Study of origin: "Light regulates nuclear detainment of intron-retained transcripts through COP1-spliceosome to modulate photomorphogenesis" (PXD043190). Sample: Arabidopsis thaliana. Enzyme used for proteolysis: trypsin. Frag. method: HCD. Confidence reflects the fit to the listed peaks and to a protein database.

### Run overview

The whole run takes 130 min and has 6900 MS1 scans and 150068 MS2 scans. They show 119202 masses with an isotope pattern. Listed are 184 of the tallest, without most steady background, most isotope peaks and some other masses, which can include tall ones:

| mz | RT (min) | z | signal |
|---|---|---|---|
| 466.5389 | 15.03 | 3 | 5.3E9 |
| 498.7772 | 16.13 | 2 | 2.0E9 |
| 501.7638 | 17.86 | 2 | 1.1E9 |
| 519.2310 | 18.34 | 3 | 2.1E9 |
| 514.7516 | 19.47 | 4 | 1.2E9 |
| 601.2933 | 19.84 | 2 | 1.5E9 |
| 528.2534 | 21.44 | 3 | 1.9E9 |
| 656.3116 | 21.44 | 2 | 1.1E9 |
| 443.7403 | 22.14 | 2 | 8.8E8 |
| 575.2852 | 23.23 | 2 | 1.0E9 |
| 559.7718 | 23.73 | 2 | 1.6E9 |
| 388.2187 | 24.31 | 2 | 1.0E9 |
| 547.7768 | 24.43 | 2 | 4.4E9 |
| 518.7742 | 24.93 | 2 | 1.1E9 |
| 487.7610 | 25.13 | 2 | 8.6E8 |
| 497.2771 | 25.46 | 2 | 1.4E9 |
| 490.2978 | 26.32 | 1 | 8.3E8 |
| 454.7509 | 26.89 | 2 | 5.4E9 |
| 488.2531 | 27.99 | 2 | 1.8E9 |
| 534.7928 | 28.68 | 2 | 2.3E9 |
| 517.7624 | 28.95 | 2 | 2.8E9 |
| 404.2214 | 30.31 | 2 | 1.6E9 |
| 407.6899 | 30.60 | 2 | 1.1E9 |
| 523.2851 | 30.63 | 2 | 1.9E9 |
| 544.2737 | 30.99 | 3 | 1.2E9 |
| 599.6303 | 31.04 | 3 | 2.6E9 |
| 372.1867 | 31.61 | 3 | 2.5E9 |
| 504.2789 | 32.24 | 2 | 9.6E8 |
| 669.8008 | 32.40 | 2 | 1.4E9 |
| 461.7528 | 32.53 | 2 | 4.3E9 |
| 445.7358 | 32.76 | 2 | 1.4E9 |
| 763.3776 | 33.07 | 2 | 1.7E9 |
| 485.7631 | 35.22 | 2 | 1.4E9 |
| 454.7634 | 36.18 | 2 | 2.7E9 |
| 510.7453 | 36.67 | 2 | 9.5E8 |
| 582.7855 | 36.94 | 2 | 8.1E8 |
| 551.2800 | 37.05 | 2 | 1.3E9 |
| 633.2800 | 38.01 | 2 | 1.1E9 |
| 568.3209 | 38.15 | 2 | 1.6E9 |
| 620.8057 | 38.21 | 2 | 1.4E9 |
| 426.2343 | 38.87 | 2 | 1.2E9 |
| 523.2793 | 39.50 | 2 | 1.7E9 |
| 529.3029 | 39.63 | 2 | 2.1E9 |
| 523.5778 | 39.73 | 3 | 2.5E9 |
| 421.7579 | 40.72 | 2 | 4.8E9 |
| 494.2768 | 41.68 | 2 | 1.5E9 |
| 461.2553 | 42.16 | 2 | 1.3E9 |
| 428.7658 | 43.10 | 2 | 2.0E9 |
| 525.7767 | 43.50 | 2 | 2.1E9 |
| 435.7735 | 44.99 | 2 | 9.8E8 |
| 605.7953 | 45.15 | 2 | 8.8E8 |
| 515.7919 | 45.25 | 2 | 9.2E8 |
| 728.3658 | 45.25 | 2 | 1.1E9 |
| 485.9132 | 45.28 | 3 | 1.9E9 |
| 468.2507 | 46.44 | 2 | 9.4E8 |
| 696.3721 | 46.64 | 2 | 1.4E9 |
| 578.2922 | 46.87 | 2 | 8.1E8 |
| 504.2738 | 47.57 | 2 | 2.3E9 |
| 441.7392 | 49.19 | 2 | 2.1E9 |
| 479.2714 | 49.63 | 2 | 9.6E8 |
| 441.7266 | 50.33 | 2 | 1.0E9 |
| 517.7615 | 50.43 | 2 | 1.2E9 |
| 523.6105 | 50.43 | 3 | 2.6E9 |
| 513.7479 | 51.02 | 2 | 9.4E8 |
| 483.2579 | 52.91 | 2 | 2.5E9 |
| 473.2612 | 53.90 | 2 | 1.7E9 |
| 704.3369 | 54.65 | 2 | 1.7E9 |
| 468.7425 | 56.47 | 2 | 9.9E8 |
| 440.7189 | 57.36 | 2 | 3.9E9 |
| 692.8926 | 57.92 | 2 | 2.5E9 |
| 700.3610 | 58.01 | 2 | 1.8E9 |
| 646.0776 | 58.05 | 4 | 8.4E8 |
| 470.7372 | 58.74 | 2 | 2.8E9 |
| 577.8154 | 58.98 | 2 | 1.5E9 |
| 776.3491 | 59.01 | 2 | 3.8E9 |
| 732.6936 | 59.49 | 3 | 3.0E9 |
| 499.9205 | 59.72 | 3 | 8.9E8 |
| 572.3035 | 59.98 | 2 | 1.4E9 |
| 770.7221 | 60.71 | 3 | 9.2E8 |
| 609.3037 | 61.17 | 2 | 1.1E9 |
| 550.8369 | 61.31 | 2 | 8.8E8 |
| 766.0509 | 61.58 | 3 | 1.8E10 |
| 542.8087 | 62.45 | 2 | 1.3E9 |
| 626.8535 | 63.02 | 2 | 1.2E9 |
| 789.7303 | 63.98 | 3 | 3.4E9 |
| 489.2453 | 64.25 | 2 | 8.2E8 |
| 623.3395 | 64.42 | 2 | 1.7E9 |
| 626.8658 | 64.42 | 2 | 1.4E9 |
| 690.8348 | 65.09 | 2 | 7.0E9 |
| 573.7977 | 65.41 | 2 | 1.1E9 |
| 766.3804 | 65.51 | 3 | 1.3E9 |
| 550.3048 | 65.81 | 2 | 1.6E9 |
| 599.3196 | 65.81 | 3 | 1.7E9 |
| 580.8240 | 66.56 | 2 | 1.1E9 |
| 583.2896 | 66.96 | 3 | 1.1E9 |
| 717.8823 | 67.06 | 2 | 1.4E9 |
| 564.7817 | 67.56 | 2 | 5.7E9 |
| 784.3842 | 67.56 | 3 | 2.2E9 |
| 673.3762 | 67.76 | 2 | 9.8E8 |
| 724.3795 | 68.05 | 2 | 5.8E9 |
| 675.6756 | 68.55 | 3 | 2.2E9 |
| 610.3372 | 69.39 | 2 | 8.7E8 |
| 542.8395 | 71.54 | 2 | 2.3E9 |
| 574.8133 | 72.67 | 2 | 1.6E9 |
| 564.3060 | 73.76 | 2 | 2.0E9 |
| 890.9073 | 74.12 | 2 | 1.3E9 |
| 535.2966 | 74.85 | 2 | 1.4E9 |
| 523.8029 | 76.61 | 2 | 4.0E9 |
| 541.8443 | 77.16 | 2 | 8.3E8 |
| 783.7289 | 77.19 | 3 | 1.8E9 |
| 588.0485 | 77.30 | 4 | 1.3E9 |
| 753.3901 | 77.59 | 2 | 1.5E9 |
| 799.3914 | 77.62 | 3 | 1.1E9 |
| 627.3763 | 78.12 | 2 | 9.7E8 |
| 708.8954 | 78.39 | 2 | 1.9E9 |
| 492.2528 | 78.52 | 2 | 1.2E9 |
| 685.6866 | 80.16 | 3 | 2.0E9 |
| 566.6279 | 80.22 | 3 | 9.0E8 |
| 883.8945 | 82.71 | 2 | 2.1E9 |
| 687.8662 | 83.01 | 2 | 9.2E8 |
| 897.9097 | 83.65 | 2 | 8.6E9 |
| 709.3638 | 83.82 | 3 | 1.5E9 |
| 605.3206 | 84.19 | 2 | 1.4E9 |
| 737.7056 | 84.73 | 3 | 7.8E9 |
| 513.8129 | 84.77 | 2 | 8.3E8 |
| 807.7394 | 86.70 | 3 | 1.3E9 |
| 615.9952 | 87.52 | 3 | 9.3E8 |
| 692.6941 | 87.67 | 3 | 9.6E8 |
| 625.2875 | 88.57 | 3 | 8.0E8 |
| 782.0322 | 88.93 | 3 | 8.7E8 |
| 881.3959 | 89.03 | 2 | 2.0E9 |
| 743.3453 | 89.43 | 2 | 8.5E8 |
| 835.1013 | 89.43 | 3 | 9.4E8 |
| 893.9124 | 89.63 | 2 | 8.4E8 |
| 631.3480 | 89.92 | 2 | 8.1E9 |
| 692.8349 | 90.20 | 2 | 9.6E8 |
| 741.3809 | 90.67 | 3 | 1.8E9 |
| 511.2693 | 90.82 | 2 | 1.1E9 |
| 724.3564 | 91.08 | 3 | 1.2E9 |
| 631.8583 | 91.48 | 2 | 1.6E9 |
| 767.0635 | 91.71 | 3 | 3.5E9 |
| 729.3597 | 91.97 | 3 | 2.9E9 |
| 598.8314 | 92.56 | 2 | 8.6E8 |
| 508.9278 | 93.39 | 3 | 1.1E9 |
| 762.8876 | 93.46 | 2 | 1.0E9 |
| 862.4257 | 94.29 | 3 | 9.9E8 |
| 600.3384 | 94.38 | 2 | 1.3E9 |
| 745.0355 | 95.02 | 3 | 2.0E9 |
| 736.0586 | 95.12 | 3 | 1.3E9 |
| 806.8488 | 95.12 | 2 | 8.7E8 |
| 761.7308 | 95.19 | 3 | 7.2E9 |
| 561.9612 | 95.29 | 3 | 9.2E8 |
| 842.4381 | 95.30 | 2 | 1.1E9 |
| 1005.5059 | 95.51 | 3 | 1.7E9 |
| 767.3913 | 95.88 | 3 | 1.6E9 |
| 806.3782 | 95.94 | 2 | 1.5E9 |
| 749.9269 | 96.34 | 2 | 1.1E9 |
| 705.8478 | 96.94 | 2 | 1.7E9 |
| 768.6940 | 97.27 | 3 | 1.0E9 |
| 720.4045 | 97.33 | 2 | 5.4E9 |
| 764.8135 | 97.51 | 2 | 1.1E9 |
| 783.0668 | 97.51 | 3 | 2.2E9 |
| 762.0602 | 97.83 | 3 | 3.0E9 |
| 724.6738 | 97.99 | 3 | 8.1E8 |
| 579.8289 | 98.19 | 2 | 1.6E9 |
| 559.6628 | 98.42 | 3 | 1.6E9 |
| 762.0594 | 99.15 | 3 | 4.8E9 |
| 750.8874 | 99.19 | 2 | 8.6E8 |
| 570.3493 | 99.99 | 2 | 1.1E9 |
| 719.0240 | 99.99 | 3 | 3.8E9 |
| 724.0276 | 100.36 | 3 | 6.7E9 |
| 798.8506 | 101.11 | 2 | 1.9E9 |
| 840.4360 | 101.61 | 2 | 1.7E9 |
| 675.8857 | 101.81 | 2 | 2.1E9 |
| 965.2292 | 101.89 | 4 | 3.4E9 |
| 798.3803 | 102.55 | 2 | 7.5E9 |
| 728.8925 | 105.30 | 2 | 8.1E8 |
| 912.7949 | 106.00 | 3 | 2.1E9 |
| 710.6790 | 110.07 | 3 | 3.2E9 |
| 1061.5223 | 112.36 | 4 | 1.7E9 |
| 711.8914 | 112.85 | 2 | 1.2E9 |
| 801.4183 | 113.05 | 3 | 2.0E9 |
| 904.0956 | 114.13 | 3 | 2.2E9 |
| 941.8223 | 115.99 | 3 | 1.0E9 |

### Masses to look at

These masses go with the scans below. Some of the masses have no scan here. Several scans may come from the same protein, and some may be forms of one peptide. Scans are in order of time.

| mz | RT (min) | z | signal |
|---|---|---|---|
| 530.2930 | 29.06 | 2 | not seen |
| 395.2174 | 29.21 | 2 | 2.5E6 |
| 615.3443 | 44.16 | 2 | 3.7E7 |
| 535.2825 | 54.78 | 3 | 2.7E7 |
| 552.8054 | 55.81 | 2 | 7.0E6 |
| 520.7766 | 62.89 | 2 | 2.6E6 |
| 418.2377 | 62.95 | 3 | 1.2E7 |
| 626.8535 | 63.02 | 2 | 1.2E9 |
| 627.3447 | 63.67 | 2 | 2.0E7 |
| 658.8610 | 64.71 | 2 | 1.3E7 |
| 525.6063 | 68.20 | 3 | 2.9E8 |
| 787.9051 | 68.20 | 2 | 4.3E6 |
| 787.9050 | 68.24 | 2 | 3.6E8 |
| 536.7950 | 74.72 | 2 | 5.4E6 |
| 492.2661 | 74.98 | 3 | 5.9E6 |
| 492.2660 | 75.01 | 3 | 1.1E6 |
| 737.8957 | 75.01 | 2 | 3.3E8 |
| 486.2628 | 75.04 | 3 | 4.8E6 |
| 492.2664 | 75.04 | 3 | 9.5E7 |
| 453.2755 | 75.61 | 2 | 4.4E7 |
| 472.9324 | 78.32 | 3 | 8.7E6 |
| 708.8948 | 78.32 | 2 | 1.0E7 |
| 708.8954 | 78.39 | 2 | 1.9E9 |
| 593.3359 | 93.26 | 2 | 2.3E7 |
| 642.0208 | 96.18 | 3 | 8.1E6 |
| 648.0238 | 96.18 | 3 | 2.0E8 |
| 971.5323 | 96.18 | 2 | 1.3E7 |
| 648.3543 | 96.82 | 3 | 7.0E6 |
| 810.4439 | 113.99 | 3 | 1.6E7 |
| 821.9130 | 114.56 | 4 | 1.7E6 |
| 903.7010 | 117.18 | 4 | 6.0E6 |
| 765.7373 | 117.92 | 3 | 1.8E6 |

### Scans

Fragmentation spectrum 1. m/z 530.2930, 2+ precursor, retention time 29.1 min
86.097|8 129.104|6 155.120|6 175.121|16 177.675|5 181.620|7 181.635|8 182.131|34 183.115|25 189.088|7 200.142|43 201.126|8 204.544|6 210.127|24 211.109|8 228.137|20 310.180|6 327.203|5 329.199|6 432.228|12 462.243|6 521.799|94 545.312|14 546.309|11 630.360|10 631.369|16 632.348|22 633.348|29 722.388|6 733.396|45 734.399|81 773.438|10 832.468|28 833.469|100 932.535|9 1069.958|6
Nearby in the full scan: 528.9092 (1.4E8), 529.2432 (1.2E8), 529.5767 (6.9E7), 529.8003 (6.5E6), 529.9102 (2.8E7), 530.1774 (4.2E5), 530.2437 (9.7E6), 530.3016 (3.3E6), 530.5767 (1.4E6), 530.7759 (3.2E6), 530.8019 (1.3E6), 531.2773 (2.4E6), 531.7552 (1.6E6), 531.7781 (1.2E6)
Proposed sequence: QVVTSLQER, secure, 99%
From: ATP synthase subunit alpha, chloroplastic (atpA, P56757)
Peaks accounted for:
ion	m/z
y6	733.396
a2	200.142
y7	832.468
b2-H2O	210.127
y5	632.348
b2	228.137
y1	175.121
y4	545.312
y3	432.228
immonium L/I	86.097
b2-NH3	211.109
b3-NH3	310.180
b3	327.203

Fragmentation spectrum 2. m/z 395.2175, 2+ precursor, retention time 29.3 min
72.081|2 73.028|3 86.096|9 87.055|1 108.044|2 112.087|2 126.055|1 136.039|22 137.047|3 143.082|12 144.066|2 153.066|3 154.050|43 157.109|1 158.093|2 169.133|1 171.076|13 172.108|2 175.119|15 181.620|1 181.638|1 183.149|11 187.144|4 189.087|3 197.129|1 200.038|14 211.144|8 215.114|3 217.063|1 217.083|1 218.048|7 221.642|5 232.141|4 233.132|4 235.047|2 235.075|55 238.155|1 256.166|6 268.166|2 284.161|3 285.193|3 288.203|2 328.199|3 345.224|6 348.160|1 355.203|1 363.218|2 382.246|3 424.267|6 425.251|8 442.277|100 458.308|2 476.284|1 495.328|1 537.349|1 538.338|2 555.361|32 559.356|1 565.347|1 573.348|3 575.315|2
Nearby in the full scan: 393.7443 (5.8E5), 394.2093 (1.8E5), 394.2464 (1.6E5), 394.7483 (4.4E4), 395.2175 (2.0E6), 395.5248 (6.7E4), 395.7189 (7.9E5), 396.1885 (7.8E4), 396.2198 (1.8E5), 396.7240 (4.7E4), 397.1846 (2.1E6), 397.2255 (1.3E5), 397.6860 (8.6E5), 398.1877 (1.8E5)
Proposed sequence: SM[Oxidation]IPIGR, secure, 99%
From: ATP synthase subunit alpha, chloroplastic (atpA, P56757)
Peaks accounted for:
ion	m/z
y4	442.277
b2	235.075
y5	555.361
y1	175.119
b2-CH4SO	171.076
internal IP-CO	183.149
immonium L/I	86.096
y4-NH3	425.251
internal IP	211.144
y4-H2O	424.267
y3	345.224
y4(2+)	221.642
y2	232.141
b3-CH4SO	284.161
y2-NH3	215.114
y3-NH3	328.199
y1-NH3	158.093
immonium R-NH3	112.087
precursor-CH4SO(2+)	363.218
y5-NH3	538.338
internal PIG	268.166
b3	348.160
y1-H2O	157.109
b2-H2O	217.063

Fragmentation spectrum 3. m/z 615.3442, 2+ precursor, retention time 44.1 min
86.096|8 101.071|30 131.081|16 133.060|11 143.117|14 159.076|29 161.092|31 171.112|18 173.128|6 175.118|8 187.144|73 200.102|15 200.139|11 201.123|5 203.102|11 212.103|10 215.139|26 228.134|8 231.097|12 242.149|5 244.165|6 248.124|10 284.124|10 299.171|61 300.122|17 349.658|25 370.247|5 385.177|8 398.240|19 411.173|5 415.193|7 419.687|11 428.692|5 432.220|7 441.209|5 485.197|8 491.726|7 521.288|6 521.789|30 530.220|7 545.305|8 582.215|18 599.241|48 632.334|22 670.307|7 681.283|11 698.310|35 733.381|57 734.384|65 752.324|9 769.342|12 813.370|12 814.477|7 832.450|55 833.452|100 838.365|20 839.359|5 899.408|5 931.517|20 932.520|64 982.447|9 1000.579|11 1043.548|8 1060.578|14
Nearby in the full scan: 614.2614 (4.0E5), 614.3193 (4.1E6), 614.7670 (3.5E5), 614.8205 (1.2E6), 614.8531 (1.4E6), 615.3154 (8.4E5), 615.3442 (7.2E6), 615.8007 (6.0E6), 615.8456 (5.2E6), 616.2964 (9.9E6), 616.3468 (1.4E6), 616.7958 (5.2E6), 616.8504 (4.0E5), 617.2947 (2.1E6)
Relative to scan 1, the neutral mass is about 170.10 Da heavier. Recurring here: that scan's y1, y3, y4, y5, y6 and y7. Shifted by that mass: scan 1's b2 to 398.240 (b4 here).
Proposed sequence: VAQVVTSLQER, secure, 99%
From: ATP synthase subunit alpha, chloroplastic (atpA, P56757)
Peaks accounted for:
ion	m/z
b3	299.171
y6	733.381
y7	832.450
immonium Q	101.071
y5	632.334
y8	931.517
b4	398.240
b2	171.112
a2	143.117
y1	175.118
y4	545.305
immonium L/I	86.096
y3-NH3	415.193
y3	432.220
y9-H2O(2+)	521.288
a4	370.247

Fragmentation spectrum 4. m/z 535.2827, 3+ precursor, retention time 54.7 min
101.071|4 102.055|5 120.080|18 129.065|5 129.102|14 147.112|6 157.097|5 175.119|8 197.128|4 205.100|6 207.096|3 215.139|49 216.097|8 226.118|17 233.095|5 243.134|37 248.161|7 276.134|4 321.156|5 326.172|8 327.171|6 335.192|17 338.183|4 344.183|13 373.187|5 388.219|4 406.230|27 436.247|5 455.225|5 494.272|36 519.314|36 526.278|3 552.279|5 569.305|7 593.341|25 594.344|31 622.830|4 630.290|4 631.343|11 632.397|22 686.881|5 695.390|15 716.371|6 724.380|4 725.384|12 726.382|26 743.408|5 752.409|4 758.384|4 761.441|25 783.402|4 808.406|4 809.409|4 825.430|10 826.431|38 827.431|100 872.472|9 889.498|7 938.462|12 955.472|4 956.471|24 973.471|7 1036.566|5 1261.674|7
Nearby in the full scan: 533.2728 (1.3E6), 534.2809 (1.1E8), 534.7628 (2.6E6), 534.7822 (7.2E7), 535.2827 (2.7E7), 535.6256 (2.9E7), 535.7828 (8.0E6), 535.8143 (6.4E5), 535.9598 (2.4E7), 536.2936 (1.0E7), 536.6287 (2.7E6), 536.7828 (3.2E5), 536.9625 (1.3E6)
Proposed sequence: unassigned

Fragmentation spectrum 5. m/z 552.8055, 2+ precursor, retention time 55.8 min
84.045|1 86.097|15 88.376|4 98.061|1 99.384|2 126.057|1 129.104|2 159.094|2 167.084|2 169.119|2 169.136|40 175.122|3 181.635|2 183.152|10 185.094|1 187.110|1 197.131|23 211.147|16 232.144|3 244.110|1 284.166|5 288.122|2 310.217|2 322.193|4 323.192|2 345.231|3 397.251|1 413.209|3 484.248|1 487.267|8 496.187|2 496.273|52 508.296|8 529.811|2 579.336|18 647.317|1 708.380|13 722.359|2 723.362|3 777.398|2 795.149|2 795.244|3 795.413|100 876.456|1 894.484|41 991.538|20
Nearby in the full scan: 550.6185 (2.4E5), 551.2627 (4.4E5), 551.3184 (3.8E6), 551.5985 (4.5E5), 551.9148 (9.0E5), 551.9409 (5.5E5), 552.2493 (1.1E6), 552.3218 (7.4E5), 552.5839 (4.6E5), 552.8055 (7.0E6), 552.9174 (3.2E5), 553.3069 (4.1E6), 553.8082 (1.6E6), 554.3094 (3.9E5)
Proposed sequence: IPVSEAYLGR, secure, 99%
From: ATP synthase subunit alpha, chloroplastic (atpA, P56757)
Peaks accounted for:
ion	m/z
y7	795.413
y9(2+)	496.273
y8	894.484
internal PV-CO	169.136
internal PV	197.131
y9	991.538
y5	579.336
b2	211.147
immonium L/I	86.097
y6	708.380
a2	183.152
y4	508.296
y9-H2O(2+)	487.267
internal PVS	284.166
y2	232.144
y1	175.122
internal PVSE	413.209
y3	345.231
y7-H2O	777.398
b3	310.217
internal SEA	288.122
internal VS	187.110
internal PVSEA	484.248
immonium E-H2O	84.045
internal PVSEAY	647.317
b4	397.251

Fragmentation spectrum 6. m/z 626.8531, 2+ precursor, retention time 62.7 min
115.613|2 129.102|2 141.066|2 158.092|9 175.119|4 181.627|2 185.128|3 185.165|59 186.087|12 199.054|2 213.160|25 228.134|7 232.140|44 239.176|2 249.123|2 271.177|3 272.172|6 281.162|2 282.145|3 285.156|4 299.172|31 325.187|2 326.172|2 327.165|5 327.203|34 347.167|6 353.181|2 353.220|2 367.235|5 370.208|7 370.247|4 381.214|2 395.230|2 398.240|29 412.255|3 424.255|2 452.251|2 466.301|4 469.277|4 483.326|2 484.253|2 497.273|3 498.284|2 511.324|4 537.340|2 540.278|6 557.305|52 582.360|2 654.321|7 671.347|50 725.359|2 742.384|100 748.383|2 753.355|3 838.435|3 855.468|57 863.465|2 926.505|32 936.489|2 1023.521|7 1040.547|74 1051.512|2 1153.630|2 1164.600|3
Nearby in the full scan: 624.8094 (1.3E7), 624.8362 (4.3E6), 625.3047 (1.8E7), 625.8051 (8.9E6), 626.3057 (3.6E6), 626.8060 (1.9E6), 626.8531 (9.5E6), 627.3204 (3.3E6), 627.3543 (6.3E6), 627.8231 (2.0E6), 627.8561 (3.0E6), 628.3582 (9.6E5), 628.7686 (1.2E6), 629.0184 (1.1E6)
Proposed sequence: VINALANPIDGR, secure, 99%
From: ATP synthase subunit alpha, chloroplastic (atpA, P56757)
Peaks accounted for:
ion	m/z
y7	742.384
y10	1040.547
a2	185.165
y8	855.468
y5	557.305
y6	671.347
y2	232.140
b3	327.203
y9	926.505
internal INA	299.172
b4	398.240
b2	213.160
internal NA	186.087
y1-NH3	158.092
internal IN	228.134
internal NALA	370.208
y10-NH3	1023.521
y6-NH3	654.321
y5-NH3	540.278
y3	347.167
a4	370.247
y1	175.119
b5	511.324
internal INAL	412.255
y8-NH3	838.435
internal AL	185.128
internal PID	326.172
y7-NH3	725.359
b6	582.360
b4-NH3	381.214
y11	1153.630
a5	483.326
internal NPI	325.187

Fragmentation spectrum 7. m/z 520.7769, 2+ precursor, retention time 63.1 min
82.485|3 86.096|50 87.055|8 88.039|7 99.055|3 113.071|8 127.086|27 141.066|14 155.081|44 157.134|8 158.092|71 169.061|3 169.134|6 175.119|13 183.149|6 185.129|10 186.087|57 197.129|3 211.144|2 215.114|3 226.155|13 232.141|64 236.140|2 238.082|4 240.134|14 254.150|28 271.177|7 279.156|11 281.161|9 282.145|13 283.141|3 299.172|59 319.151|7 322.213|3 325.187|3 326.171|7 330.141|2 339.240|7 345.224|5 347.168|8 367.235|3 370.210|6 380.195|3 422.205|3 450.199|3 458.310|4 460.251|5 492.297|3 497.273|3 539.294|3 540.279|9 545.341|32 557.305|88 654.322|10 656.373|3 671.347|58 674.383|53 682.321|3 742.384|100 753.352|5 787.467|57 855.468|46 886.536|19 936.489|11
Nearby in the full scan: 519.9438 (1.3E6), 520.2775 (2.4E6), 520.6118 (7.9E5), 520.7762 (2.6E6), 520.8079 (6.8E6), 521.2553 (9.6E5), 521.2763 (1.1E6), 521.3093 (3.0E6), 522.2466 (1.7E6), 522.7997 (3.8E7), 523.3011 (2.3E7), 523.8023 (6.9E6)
Compared with scan 6, this peptide measures about 212.15 Da lighter. Shared peaks include that scan's y1, y2, y3, y5, y6, y7 and y8. Shifted by that mass: scan 6's b4 to 186.087 (b2 here), b5 to 299.172 (b3 here), b6 to 370.210 (b4 here).
Proposed sequence: NALANPIDGR, secure, 99%
From: ATP synthase subunit alpha, chloroplastic (atpA, P56757)
Peaks accounted for:
ion	m/z
y7	742.384
y5	557.305
a2	158.092
y2	232.141
b3	299.172
y6	671.347
b2	186.087
immonium L/I	86.096
y8	855.468
b3-NH3	282.145
y1	175.119
y5(2+)	279.156
y6-NH3	654.322
internal AL	185.129
y5-NH3	540.279
b3-H2O	281.161
internal AL-CO	157.134
y3	347.168
a1	87.055
a3	271.177
immonium D	88.039
internal PID	326.171
b4	370.210
internal PI-CO	183.149
y4	460.251
internal NPI	325.187
b2-NH3	169.061
internal ANP	283.141
y5-H2O	539.294
y2-NH3	215.114
y3-NH3	330.141
internal PI	211.144

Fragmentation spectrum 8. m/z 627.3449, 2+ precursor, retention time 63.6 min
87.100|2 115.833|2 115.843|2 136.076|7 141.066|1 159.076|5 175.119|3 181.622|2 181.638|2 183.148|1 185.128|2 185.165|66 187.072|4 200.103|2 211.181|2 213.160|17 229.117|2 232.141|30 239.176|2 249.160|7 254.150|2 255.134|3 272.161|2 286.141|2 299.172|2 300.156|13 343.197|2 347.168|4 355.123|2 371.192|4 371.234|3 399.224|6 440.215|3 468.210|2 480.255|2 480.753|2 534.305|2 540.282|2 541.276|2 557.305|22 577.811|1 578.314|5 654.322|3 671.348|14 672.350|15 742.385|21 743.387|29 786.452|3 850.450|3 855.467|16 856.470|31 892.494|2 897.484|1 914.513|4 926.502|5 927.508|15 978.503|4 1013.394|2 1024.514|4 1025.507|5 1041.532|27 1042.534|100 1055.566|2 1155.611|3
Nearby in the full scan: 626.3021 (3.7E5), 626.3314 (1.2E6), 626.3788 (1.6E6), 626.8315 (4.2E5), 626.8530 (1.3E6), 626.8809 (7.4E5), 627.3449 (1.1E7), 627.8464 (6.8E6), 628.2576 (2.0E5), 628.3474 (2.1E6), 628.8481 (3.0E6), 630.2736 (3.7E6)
Compared with scan 6, the neutral mass is about 0.98 Da heavier. The peaks in common include that scan's y1, y2, y3, y5, y6, y7, y8 and y9. Moved by the same mass: that scan's b4 to 399.224, y10 to 1041.532.
Proposed sequence: VIN[Deamidated]ALANPIDGR, secure, 99%
From: ATP synthase subunit alpha, chloroplastic (atpA, P56757)
Peaks accounted for:
ion	m/z
a2	185.165
y2	232.141
y10	1041.532
y5	557.305
y7	742.385
b2	213.160
y8	855.467
y6	671.348
internal IN[Deamidated]A	300.156
b4	399.224
y9	926.502
internal N[Deamidated]A-CO	159.076
y3	347.168
y10-NH3	1024.514
internal N[Deamidated]A	187.072
internal N[Deamidated]ALA	371.192
y1	175.119
internal NPID	440.215
y6-NH3	654.322
internal AL	185.128
internal IDG	286.141
y5-NH3	540.282
internal LAN	299.172
internal IN[Deamidated]	229.117
y11(2+)	577.811

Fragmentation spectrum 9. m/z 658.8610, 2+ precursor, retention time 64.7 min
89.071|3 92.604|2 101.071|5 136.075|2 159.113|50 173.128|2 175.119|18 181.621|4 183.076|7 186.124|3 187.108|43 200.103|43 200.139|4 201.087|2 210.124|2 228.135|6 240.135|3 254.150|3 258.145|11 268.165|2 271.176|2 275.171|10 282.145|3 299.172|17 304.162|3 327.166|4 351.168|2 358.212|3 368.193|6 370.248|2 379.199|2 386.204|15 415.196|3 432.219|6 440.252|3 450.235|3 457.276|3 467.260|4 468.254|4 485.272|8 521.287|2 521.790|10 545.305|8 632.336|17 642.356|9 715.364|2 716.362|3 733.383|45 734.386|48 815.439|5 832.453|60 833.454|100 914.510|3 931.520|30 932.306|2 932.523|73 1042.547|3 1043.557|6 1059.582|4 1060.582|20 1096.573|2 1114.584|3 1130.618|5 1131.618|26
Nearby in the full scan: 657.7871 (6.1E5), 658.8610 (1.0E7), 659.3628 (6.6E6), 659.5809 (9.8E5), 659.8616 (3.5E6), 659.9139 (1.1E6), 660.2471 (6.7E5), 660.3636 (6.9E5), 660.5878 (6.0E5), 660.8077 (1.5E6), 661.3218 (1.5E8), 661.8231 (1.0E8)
Relative to scan 3, the neutral mass is about 87.03 Da heavier. Recurring here: scan 3's y1, y3, y4, y5, y6, y7 and y8. Shifted by that mass: that scan's b2 to 258.145 (b3 here), b3 to 386.204 (b4 here), b4 to 485.272 (b5 here).
Proposed sequence: SVAQVVTSLQER, secure, 99%
From: ATP synthase subunit alpha, chloroplastic (atpA, P56757)
Peaks accounted for:
ion	m/z
y7	832.453
a2	159.113
y6	733.383
internal AQ	200.103
b2	187.108
y8	931.520
y1	175.119
y5	632.336
internal VAQ	299.172
b4	386.204
b3	258.145
y4	545.305
b5	485.272
b4-H2O	368.193
y3	432.219
internal QV	228.135
y10	1130.618
immonium Q	101.071
b5-H2O	467.260
y9	1059.582
internal QV-CO	200.139
y2	304.162
a5	457.276
y9-NH3	1042.547
y3-NH3	415.196
b3-H2O	240.135
y6-NH3	716.362
y9-H2O(2+)	521.287

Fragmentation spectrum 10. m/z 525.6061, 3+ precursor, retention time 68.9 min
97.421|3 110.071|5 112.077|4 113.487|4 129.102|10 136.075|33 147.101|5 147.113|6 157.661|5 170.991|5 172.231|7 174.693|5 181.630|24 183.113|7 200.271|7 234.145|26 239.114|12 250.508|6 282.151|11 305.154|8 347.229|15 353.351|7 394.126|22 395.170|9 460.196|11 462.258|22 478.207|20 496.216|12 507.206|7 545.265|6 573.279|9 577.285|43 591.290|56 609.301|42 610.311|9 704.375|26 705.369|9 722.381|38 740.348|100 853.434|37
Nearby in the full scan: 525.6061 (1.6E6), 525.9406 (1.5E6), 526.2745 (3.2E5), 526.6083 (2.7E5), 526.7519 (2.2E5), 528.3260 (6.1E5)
Proposed sequence: EQHTLIIYDDLSK, secure, 99%
From: ATP synthase subunit alpha, chloroplastic (atpA, P56757)
Peaks accounted for:
ion	m/z
y6	740.348
b5-H2O	591.290
y5	577.285
b5	609.301
b6	722.381
y7	853.434
immonium Y	136.075
y2	234.145
b6-H2O	704.375
internal YDD	394.126
y4	462.258
b4-H2O	478.207
y3	347.229
internal HT	239.114
b4	496.216
y1-H2O	129.102
b3	395.170
b5(2+)	305.154
internal IYDD	507.206
y1	147.113
immonium H	110.071

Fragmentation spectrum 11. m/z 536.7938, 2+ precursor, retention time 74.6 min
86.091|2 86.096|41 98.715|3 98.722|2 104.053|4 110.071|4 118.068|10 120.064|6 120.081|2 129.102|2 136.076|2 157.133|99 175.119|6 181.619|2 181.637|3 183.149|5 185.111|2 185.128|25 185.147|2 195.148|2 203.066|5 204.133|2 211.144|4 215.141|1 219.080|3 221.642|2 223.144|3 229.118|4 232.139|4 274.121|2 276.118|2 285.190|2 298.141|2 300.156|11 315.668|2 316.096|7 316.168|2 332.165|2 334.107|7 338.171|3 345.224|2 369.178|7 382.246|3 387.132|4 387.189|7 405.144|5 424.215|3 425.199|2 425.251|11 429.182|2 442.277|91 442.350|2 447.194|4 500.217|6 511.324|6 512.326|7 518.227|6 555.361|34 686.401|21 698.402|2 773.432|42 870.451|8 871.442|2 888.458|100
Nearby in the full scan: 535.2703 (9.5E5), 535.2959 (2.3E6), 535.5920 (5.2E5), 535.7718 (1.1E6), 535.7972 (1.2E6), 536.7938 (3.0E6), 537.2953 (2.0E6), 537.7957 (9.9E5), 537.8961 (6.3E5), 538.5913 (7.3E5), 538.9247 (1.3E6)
Relative to scan 2, the neutral mass is about 283.15 Da heavier. Recurring here: that scan's y1, y2, y3, y4 and y5. Moved by the same mass: scan 2's b2 to 518.227 (b5 here).
Proposed sequence: AIDSMIPIGR, secure, 99%
From: ATP synthase subunit alpha, chloroplastic (atpA, P56757)
Peaks accounted for:
ion	m/z
y8	888.458
a2	157.133
y4	442.277
y7	773.432
immonium L/I	86.096
y5	555.361
b2	185.128
y6	686.401
y4-NH3	425.251
b3	300.156
y8-H2O	870.451
b4	387.189
internal DSM-H2O	316.096
b4-H2O	369.178
internal DSM	334.107
b5-H2O	500.217
b5	518.227
y1	175.119
internal DS	203.066
internal IP-CO	183.149
immonium M	104.053
y2	232.139
internal IDSM	447.194
internal IP	211.144
internal ID	229.118
internal SM	219.080
y3	345.224
y8-NH3	871.442
internal SMI	332.165

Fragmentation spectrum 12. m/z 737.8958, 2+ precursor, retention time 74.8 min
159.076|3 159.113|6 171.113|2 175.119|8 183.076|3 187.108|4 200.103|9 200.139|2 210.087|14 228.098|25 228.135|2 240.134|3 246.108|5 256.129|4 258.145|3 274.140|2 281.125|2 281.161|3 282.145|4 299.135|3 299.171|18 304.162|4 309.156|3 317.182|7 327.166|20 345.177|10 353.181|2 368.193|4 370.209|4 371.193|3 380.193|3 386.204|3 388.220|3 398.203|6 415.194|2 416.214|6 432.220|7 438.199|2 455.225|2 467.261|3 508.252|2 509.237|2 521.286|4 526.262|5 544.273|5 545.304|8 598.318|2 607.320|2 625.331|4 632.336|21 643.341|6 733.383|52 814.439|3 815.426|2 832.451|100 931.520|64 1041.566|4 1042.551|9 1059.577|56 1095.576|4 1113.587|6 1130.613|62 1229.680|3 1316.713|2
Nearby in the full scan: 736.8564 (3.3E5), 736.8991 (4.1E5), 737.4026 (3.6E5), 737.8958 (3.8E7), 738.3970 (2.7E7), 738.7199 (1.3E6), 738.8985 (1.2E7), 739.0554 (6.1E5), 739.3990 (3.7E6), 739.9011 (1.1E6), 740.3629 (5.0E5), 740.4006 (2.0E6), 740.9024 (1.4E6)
Relative to scan 9, the neutral mass is about 158.07 Da heavier. The peaks in common include scan 9's y3, y4, y5, y6, y7, y8, y9 and y10. Shifted by that mass: that scan's b2 to 345.177 (b4 here), b3 to 416.214 (b5 here), b4 to 544.273 (b6 here), b5 to 643.341 (b7 here).
Proposed sequence: ASSVAQVVTSLQER, secure, 99%
From: ATP synthase subunit alpha, chloroplastic (atpA, P56757)
Peaks accounted for:
ion	m/z
y7	832.451
y8	931.520
y10	1130.613
y9	1059.577
y6	733.383
b3-H2O	228.098
y5	632.336
b4-H2O	327.166
internal VAQ	299.171
b4	345.177
internal AQ	200.103
y9-NH3	1042.551
y4	545.304
y1	175.119
y3	432.220
a4	317.182
b5-H2O	398.203
b5	416.214
y10-NH3	1113.587
internal SV-CO	159.113
b7	643.341
b6	544.273
b3	246.108
b6-H2O	526.262
internal SSV-H2O	256.129
y9-H2O(2+)	521.286
internal SV	187.108
y9-H2O	1041.566
b7-H2O	625.331
y2	304.162
a5	388.220
b2	159.076
y11	1229.680
y7-H2O	814.439
internal SVA	258.145
internal SVAQ	386.204
internal LQE	371.193
internal SVA-H2O	240.134
internal SSV	274.140
internal LQE-H2O	353.181
y3-NH3	415.194
y12	1316.713
internal VA	171.113
y7-NH3	815.426
internal QV-CO	200.139
internal QV	228.135

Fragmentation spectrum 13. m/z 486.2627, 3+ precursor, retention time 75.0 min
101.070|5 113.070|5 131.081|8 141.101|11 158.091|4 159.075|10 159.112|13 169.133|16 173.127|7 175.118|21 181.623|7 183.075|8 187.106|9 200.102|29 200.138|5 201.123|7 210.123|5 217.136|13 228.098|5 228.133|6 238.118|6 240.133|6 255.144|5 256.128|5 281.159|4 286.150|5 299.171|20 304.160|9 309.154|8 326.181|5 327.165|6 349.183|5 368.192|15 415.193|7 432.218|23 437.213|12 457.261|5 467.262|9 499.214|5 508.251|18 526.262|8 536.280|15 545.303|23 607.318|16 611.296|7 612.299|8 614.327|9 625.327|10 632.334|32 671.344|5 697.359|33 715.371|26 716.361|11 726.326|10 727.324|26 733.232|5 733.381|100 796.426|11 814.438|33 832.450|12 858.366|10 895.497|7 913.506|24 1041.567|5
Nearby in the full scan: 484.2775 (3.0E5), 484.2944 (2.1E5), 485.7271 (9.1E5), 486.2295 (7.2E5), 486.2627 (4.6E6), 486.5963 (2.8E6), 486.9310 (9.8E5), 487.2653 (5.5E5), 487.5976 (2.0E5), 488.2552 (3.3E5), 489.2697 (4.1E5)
Proposed sequence: unknown

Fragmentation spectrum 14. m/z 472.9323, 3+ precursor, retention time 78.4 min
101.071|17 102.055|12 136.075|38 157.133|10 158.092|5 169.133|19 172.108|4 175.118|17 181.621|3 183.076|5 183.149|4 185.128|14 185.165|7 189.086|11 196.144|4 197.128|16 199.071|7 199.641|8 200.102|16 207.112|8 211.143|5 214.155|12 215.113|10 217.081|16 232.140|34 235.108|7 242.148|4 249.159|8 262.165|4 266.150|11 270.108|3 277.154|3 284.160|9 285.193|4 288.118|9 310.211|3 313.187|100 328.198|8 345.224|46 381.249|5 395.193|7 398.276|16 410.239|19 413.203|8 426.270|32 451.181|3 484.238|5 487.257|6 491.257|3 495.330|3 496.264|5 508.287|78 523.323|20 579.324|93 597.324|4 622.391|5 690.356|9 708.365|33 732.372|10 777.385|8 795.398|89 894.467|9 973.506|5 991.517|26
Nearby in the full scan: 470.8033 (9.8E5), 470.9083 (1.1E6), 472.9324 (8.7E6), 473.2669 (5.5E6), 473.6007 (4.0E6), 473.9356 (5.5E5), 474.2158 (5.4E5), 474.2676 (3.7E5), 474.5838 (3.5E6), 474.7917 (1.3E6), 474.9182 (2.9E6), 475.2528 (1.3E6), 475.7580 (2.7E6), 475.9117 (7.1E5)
Against scan 5, the neutral mass is about 312.18 Da heavier. The peaks in common include that scan's y3, y4, y5, y6, y7, y8, y9 and y9(2+). Shifted by that mass: scan 5's b2 to 523.323 (b5 here), b3 to 622.391 (b6 here).
Proposed sequence: IAQIPVSEAYLGR, secure, 99%
From: ATP synthase subunit alpha, chloroplastic (atpA, P56757)
Peaks accounted for:
ion	m/z
b3	313.187
y5	579.324
y7	795.398
y4	508.287
y3	345.224
immonium Y	136.075
y2	232.140
y6	708.365
b4	426.270
y9	991.517
b5	523.323
internal PV-CO	169.133
internal AQIP	410.239
y1	175.118
immonium Q	101.071
internal AQ	200.102
internal SE	217.081
a4	398.276
internal PV	197.128
b2	185.128
internal QI-CO	214.155
immonium E	102.055
internal PVS-H2O	266.150
internal SE-CO	189.086
a2	157.133
y2-NH3	215.113
internal PVS	284.160
y8	894.467
internal SEA	288.118
y6-H2O	690.356
y7-H2O	777.385
y3-NH3	328.198
internal YL-CO	249.159
internal AY-CO	207.112
internal PVSE	413.203
internal SE-H2O	199.071
internal AY	235.108
y9-H2O(2+)	487.257
internal PVSEA	484.238
b6	622.391
y9-H2O	973.506
internal IP	211.143
y1-NH3	158.092
y9(2+)	496.264
internal AQ-CO	172.108
internal QI	242.148
a3	285.193
internal IP-CO	183.149
internal IPV	310.211
internal SEAY	451.181
a5	495.330
y4-NH3	491.257
internal SEA-H2O	270.108
internal YL	277.154

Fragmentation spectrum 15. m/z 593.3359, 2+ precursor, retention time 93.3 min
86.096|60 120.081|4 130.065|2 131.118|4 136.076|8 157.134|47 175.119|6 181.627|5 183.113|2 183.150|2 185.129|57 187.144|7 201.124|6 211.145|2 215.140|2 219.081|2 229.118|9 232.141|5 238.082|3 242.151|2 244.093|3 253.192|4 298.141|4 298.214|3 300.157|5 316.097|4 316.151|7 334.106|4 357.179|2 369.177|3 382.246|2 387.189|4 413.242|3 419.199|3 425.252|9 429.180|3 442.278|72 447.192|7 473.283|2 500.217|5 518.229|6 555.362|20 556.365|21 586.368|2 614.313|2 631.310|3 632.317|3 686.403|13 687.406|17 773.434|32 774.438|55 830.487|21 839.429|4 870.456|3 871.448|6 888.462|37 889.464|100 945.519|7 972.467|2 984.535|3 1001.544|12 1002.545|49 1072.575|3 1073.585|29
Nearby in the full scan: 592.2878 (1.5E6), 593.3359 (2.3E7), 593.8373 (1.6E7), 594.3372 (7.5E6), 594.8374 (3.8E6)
Compared with scan 11, this peptide measures about 113.08 Da heavier. Shared peaks include scan 11's y1, y2, y4, y5, y6, y7 and y8. Moved by the same mass: scan 11's b2 to 298.214 (b3 here), b3 to 413.242 (b4 here), b5 to 631.310 (b6 here).
Proposed sequence: IAIDSMIPIGR, secure, 99%
From: ATP synthase subunit alpha, chloroplastic (atpA, P56757)
Peaks accounted for:
ion	m/z
y4	442.278
immonium L/I	86.096
b2	185.129
a2	157.134
y8	888.462
y7	773.434
y5	555.362
y6	686.403
y9	1001.544
y4-NH3	425.252
internal ID	229.118
internal IDSM	447.192
internal IDS	316.151
y1	175.119
internal ID-CO	201.124
internal AID	300.157
y2	232.141
internal AIDS	387.189
internal DSM-H2O	316.097
internal IDS-H2O	298.141
internal DSM	334.106
b4	413.242
b6	631.310
y8-H2O	870.456
y10	1072.575
b3	298.214
internal IP	211.145
internal IP-CO	183.150
internal SM	219.081

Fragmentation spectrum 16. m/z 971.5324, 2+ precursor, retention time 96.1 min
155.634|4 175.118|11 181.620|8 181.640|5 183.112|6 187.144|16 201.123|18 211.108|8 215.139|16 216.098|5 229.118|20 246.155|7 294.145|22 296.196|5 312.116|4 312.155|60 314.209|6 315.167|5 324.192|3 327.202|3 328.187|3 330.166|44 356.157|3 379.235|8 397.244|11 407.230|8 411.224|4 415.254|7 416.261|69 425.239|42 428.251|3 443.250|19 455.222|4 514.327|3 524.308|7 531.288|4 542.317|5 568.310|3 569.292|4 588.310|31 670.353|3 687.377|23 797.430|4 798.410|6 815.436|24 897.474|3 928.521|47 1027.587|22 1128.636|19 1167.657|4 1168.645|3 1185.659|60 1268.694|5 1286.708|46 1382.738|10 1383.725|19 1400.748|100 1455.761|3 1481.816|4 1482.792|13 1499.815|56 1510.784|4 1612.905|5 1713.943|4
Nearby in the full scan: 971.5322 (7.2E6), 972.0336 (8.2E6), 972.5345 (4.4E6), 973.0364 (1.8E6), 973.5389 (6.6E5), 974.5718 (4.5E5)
Proposed sequence: EVTIVNTGTVLQVGDGIAR, secure, 99%
From: ATP synthase subunit alpha, chloroplastic (atpA, P56757)
Peaks accounted for:
ion	m/z
y14	1400.748
y4	416.261
y12	1185.659
b3-H2O	312.155
y15	1499.815
y9	928.521
y13	1286.708
b3	330.166
b4-H2O	425.239
y6	588.310
y8	815.436
y7	687.377
y10	1027.587
b2	229.118
y11	1128.636
y14-NH3	1383.725
b4	443.250
a2	201.123
internal TI-CO	187.144
internal TI	215.139
y15-NH3	1482.792
y1	175.118
y14-H2O	1382.738
b2-H2O	211.108
b5-H2O	524.308
a4	415.254
y2	246.155
internal VTI	314.209
y8-NH3	798.410
b5	542.317
internal VTI-H2O	296.196
y13-H2O	1268.694
y16	1612.905
internal NT	216.098
internal VNT	315.167
y17	1713.943
y15-H2O	1481.816
y5	531.288
y8-H2O	797.430
y12-H2O	1167.657
a5	514.327
y7-NH3	670.353
internal IVN	327.202
b9-H2O	897.474
internal TIVN	428.251

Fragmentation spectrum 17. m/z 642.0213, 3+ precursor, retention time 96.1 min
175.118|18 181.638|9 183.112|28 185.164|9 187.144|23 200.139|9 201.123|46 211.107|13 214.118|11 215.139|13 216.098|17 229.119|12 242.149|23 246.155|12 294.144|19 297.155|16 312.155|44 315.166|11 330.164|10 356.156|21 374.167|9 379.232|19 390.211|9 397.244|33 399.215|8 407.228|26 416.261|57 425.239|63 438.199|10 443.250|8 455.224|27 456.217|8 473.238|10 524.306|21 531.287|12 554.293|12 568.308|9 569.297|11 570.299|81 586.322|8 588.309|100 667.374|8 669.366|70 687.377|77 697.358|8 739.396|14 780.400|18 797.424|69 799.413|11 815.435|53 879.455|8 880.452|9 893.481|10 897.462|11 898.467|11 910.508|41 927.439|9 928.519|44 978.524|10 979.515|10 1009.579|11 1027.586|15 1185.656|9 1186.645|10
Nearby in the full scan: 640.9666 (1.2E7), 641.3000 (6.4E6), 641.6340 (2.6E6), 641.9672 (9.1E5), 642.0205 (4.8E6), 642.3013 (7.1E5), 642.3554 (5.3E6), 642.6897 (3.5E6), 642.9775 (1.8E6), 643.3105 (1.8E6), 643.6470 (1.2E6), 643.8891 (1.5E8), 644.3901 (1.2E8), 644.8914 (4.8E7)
Proposed sequence: unassigned

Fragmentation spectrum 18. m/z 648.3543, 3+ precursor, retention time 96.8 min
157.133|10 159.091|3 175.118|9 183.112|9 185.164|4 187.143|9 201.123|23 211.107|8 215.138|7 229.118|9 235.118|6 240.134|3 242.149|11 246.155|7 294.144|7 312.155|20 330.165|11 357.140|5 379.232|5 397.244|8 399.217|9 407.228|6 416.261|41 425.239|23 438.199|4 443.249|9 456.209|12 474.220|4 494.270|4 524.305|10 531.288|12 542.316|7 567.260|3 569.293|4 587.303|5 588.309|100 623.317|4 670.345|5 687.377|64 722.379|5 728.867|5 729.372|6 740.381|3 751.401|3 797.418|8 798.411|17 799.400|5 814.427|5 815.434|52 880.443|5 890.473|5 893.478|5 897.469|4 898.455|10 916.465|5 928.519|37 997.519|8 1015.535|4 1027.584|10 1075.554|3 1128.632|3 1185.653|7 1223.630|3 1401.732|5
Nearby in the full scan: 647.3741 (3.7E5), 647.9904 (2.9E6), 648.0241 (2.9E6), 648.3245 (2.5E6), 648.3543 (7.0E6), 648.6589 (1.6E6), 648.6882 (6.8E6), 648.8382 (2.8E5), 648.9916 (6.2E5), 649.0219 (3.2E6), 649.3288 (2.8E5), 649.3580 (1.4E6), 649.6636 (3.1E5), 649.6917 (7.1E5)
Against scan 16, the neutral mass is about 0.99 Da heavier. The peaks in common include scan 16's y4, y5, y6, y7, y8, y9, y10 and y12. Moved by the same mass: that scan's y14 to 1401.732.
Proposed sequence: EVTIVN[Deamidated]TGTVLQVGDGIAR, probable, 95%
From: ATP synthase subunit alpha, chloroplastic (atpA, P56757)
Peaks accounted for:
ion	m/z
y6	588.309
y7	687.377
y8	815.434
y4	416.261
y9	928.519
a2	201.123
b4-H2O	425.239
b3-H2O	312.155
y8-NH3	798.411
y5	531.288
b3	330.165
internal LQ	242.149
b5-H2O	524.305
y10	1027.584
b9-H2O	898.455
b2	229.118
internal TI-CO	187.143
y8-H2O(2+)	399.217
b4	443.249
y1	175.118
b2-H2O	211.107
b10-H2O	997.519
y2	246.155
b5	542.316
internal TI	215.138
y12	1185.653
y7-NH3	670.345
b9	916.465
y14	1401.732
b10	1015.535
b7-H2O	740.381

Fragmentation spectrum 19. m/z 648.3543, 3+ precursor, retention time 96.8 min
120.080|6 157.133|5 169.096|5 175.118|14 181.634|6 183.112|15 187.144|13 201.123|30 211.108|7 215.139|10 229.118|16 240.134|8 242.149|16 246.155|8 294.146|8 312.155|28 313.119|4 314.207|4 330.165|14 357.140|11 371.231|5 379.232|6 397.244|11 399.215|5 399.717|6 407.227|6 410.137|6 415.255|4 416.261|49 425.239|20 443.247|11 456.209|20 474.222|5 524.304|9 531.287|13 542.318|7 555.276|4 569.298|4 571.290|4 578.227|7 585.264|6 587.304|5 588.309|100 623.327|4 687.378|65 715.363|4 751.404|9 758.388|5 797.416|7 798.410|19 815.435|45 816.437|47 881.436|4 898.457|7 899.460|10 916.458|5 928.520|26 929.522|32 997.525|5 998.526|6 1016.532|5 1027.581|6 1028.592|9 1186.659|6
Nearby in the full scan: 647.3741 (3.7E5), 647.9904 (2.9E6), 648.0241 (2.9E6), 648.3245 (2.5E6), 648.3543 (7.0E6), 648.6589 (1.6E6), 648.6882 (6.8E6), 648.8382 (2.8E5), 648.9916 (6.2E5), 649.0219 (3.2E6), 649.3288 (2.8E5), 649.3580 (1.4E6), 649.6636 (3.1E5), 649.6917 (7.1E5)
Same precursor as scan 18 and at about the same time. Shared peaks include that scan's y2, y4, y5, y6, y7, y8, y9 and y10.
Proposed sequence: EVTIVN[Deamidated]TGTVLQVGDGIAR, secure, 98%
From: ATP synthase subunit alpha, chloroplastic (atpA, P56757)
Peaks accounted for:
ion	m/z
y6	588.309
y7	687.378
y4	416.261
y8+i	816.437
y8	815.435
a2	201.123
b3-H2O	312.155
y9	928.520
b4-H2O	425.239
y8-NH3	798.410
internal LQ	242.149
b2	229.118
b3	330.165
y1	175.118
y5	531.287
internal TI-CO	187.144
b4	443.247
internal TI	215.139
b5-H2O	524.304
y2	246.155
b5	542.318
b2-H2O	211.108
b9-H2O	898.457
b10-H2O+i	998.526
y10	1027.581
b10-H2O	997.525
y8-H2O(2+)	399.215
b7	758.388
b9	916.458
a4	415.255
internal VTI	314.207

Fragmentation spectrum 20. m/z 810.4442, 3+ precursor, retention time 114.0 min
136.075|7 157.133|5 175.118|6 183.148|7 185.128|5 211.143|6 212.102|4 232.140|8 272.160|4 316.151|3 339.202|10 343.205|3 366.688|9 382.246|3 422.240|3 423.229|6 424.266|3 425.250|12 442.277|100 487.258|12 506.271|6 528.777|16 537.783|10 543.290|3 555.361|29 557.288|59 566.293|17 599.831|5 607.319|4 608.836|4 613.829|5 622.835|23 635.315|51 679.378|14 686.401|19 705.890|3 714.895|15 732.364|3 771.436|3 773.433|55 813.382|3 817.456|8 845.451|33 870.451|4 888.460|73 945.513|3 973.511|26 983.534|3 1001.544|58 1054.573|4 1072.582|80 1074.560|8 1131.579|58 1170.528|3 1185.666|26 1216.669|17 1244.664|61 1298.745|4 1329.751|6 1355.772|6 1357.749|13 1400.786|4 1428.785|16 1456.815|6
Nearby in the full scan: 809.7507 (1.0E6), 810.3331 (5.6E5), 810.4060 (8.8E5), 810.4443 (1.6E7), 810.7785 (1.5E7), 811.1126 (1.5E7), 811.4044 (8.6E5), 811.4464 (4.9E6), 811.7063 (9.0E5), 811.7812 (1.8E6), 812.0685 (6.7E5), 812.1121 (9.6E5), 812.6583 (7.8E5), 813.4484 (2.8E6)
Relative to scan 15, this peptide measures about 1243.65 Da heavier. Shared peaks include that scan's y2, y4, y5, y6, y7, y8, y9 and y10. Shifted by that mass: that scan's b2 to 1428.785 (b13 here).
Proposed sequence: RSVYEPLQTGLIAIDSMIPIGR, secure, 99%
From: ATP synthase subunit alpha, chloroplastic (atpA, P56757)
Peaks accounted for:
ion	m/z
y4	442.277
y10	1072.582
y8	888.460
b11	1244.664
b10-H2O(2+)	557.288
y9	1001.544
b10	1131.579
y7	773.433
b5	635.315
b7	845.451
y5	555.361
y11	1185.666
b8	973.511
b11(2+)	622.835
y6	686.401
b10(2+)	566.293
a11	1216.669
b9-H2O(2+)	528.777
b13	1428.785
b13(2+)	714.895
b12(2+)	679.378
b12	1357.749
b8(2+)	487.258
y4-NH3	425.250
b9(2+)	537.783
internal PLQ	339.202
b6(2+)	366.688
y2	232.140
a7	817.456
b9	1074.560
immonium Y	136.075
internal PL-CO	183.148
b4	506.271
a12	1329.751
internal PL	211.143
y13	1355.772
y1	175.118
b7(2+)	423.229
y14	1456.815
b11-H2O(2+)	613.829
internal IA	185.128
internal IA-CO	157.133
internal TGL	272.160
a5	607.319
y10-H2O	1054.573
a13	1400.786
y12	1298.745
y8-H2O	870.451
y4-H2O	424.266
y9-H2O	983.534
internal IDS	316.151
a8	945.513
b6	732.364
b13-H2O(2+)	705.890
b3	343.205
b14(2+)	771.436

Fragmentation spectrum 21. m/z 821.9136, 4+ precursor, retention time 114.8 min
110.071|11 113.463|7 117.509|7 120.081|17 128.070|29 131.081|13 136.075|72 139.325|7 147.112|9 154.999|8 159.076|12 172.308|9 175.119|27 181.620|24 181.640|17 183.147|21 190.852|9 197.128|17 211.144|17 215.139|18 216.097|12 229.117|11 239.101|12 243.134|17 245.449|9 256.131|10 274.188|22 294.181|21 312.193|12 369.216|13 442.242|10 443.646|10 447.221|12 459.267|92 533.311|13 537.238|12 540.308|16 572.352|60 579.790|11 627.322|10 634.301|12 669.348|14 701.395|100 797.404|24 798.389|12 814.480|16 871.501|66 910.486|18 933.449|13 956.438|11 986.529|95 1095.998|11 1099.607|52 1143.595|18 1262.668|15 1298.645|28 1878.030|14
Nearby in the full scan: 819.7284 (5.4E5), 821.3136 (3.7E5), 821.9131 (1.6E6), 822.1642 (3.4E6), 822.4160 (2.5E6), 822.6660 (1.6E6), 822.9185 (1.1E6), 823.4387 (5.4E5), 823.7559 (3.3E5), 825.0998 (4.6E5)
Proposed sequence: SAPLTVEEQIM[Oxidation]TIYTGTNGYLDGLEIGQVR, probable, 90%
From: ATP synthase subunit alpha, chloroplastic (atpA, P56757)
Peaks accounted for:
ion	m/z
y6	701.395
y9	986.529
y4	459.267
immonium Y	136.075
y8	871.501
y5	572.352
y10	1099.607
b12-H2O	1298.645
y1	175.119
y2	274.188
internal PLT-H2O	294.181
internal PL-CO	183.147
internal LT	215.139
internal LT-H2O	197.128
internal PL	211.144
internal LE	243.134
y7	814.480
internal PLTVE	540.308
y11	1262.668
internal PLTVEE	669.348
a2	131.081
b4	369.216
internal PLT	312.193
b2	159.076
internal TN	216.097
internal VE	229.117
b3	256.131
y4-NH3	442.242

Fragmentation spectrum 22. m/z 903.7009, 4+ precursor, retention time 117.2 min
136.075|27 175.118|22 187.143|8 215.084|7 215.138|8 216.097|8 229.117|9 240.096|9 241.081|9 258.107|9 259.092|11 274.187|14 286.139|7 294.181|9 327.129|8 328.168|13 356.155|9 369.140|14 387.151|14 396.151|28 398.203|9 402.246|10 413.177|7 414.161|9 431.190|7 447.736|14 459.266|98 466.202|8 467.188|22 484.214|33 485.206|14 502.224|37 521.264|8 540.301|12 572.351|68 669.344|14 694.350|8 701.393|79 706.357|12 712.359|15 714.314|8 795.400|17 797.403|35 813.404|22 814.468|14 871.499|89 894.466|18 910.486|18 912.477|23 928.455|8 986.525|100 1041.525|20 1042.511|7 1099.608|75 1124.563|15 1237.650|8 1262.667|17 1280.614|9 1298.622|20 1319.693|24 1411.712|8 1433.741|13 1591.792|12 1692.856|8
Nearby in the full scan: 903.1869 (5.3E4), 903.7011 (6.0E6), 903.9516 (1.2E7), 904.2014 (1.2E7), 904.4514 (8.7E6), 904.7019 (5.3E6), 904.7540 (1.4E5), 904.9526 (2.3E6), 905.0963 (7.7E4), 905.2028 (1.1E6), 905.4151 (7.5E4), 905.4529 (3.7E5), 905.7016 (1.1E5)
Relative to scan 21, the neutral mass is about 327.15 Da heavier. The peaks in common include scan 21's y4, y5, y6, y7, y8, y9, y10 and y11.
Proposed sequence: QSQSAPLTVEEQIMTIYTGTNGYLDGLEIGQVR, secure, 99%
From: ATP synthase subunit alpha, chloroplastic (atpA, P56757)
Peaks accounted for:
ion	m/z
y9	986.525
y4	459.266
y8	871.499
y6	701.393
y10	1099.608
y5	572.351
b5	502.224
b5-H2O	484.214
immonium Y	136.075
y12	1319.693
b9	912.477
b8	813.404
y1	175.118
b12	1298.622
b10	1041.525
b9-H2O	894.466
y11	1262.667
b8-H2O	795.400
b7	712.359
internal EEQ	387.151
y7	814.468
internal EEQ-H2O	369.140
y2	274.187
internal PLTVEE	669.344
y13	1433.741
y15	1591.792
internal PLTVE	540.301
internal EE	259.092
y3	402.246
internal EQ	258.107
b12-H2O	1280.614
internal EQ-H2O	240.096
internal VE	229.117
internal EE-H2O	241.081
b4-NH3	414.161
y16	1692.856
b13	1411.712
b2	216.097
internal LT	215.138
internal LT-CO	187.143
y17(2+)	928.455
b7-H2O	694.350
b3-NH3	327.129
b4-H2O	413.177
b4	431.190
internal LDG	286.139

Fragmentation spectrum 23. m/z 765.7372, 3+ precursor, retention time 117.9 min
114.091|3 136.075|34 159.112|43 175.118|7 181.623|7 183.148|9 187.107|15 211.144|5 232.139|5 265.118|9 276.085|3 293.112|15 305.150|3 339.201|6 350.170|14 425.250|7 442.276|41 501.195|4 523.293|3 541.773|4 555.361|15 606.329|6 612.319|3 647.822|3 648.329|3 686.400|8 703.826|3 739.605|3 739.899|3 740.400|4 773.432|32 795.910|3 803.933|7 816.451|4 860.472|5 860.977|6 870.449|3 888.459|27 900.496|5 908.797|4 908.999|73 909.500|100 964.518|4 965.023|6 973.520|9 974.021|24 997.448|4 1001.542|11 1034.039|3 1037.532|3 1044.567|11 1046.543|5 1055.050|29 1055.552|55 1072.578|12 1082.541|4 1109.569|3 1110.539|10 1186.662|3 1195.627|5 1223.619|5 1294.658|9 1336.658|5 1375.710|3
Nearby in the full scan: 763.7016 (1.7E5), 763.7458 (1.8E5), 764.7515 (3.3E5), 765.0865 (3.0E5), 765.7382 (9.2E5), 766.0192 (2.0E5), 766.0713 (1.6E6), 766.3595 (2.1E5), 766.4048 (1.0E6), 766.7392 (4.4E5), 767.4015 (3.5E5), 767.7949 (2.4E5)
Proposed sequence: not identified

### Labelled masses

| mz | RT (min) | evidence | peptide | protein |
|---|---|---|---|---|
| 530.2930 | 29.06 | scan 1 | QVVTSLQER | atpA |
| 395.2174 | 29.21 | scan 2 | SM[Oxidation]IPIGR | atpA |
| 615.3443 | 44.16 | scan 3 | VAQVVTSLQER | atpA |
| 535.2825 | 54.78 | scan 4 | unlabelled | - |
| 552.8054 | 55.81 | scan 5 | IPVSEAYLGR | atpA |
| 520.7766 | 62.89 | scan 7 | NALANPIDGR | atpA |
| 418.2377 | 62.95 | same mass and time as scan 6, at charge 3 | VINALANPIDGR | atpA |
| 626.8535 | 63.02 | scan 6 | VINALANPIDGR | atpA |
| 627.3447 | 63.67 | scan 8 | VIN[Deamidated]ALANPIDGR | atpA |
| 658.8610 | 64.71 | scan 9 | SVAQVVTSLQER | atpA |
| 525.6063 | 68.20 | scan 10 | EQHTLIIYDDLSK | atpA |
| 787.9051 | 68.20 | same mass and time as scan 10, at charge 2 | EQHTLIIYDDLSK | atpA |
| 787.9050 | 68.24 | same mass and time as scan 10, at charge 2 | EQHTLIIYDDLSK | atpA |
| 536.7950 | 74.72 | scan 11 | AIDSMIPIGR | atpA |
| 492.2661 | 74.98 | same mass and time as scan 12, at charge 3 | ASSVAQVVTSLQER | atpA |
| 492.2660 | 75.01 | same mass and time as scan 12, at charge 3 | ASSVAQVVTSLQER | atpA |
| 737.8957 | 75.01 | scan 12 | ASSVAQVVTSLQER | atpA |
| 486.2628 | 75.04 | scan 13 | unlabelled | - |
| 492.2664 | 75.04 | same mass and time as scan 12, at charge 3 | ASSVAQVVTSLQER | atpA |
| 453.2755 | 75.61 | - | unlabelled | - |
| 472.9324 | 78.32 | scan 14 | IAQIPVSEAYLGR | atpA |
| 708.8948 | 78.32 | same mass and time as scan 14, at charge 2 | IAQIPVSEAYLGR | atpA |
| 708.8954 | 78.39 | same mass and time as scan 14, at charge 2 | IAQIPVSEAYLGR | atpA |
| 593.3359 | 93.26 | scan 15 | IAIDSMIPIGR | atpA |
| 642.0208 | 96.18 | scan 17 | unlabelled | - |
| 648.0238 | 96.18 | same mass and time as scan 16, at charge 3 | EVTIVNTGTVLQVGDGIAR | atpA |
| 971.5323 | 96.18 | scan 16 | EVTIVNTGTVLQVGDGIAR | atpA |
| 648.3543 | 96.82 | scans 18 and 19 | EVTIVN[Deamidated]TGTVLQVGDGIAR | atpA |
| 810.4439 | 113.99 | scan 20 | RSVYEPLQTGLIAIDSMIPIGR | atpA |
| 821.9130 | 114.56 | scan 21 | SAPLTVEEQIM[Oxidation]TIYTGTNGYLDGLEIGQVR | atpA |
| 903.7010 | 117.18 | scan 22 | QSQSAPLTVEEQIMTIYTGTNGYLDGLEIGQVR | atpA |
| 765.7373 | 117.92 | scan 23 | unlabelled | - |

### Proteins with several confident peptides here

- Scans 1, 2, 3, 5, 6, 7, 8, 9, 10, 11, 12, 14, 15, 16, 18, 19, 20, 21 and 22: 16 peptides of ATP synthase subunit alpha, chloroplastic (atpA, P56757). These scans cover residues 23-41, 95-119, 141-162, 203-216, 254-266 and 423-455 of its 507 residues.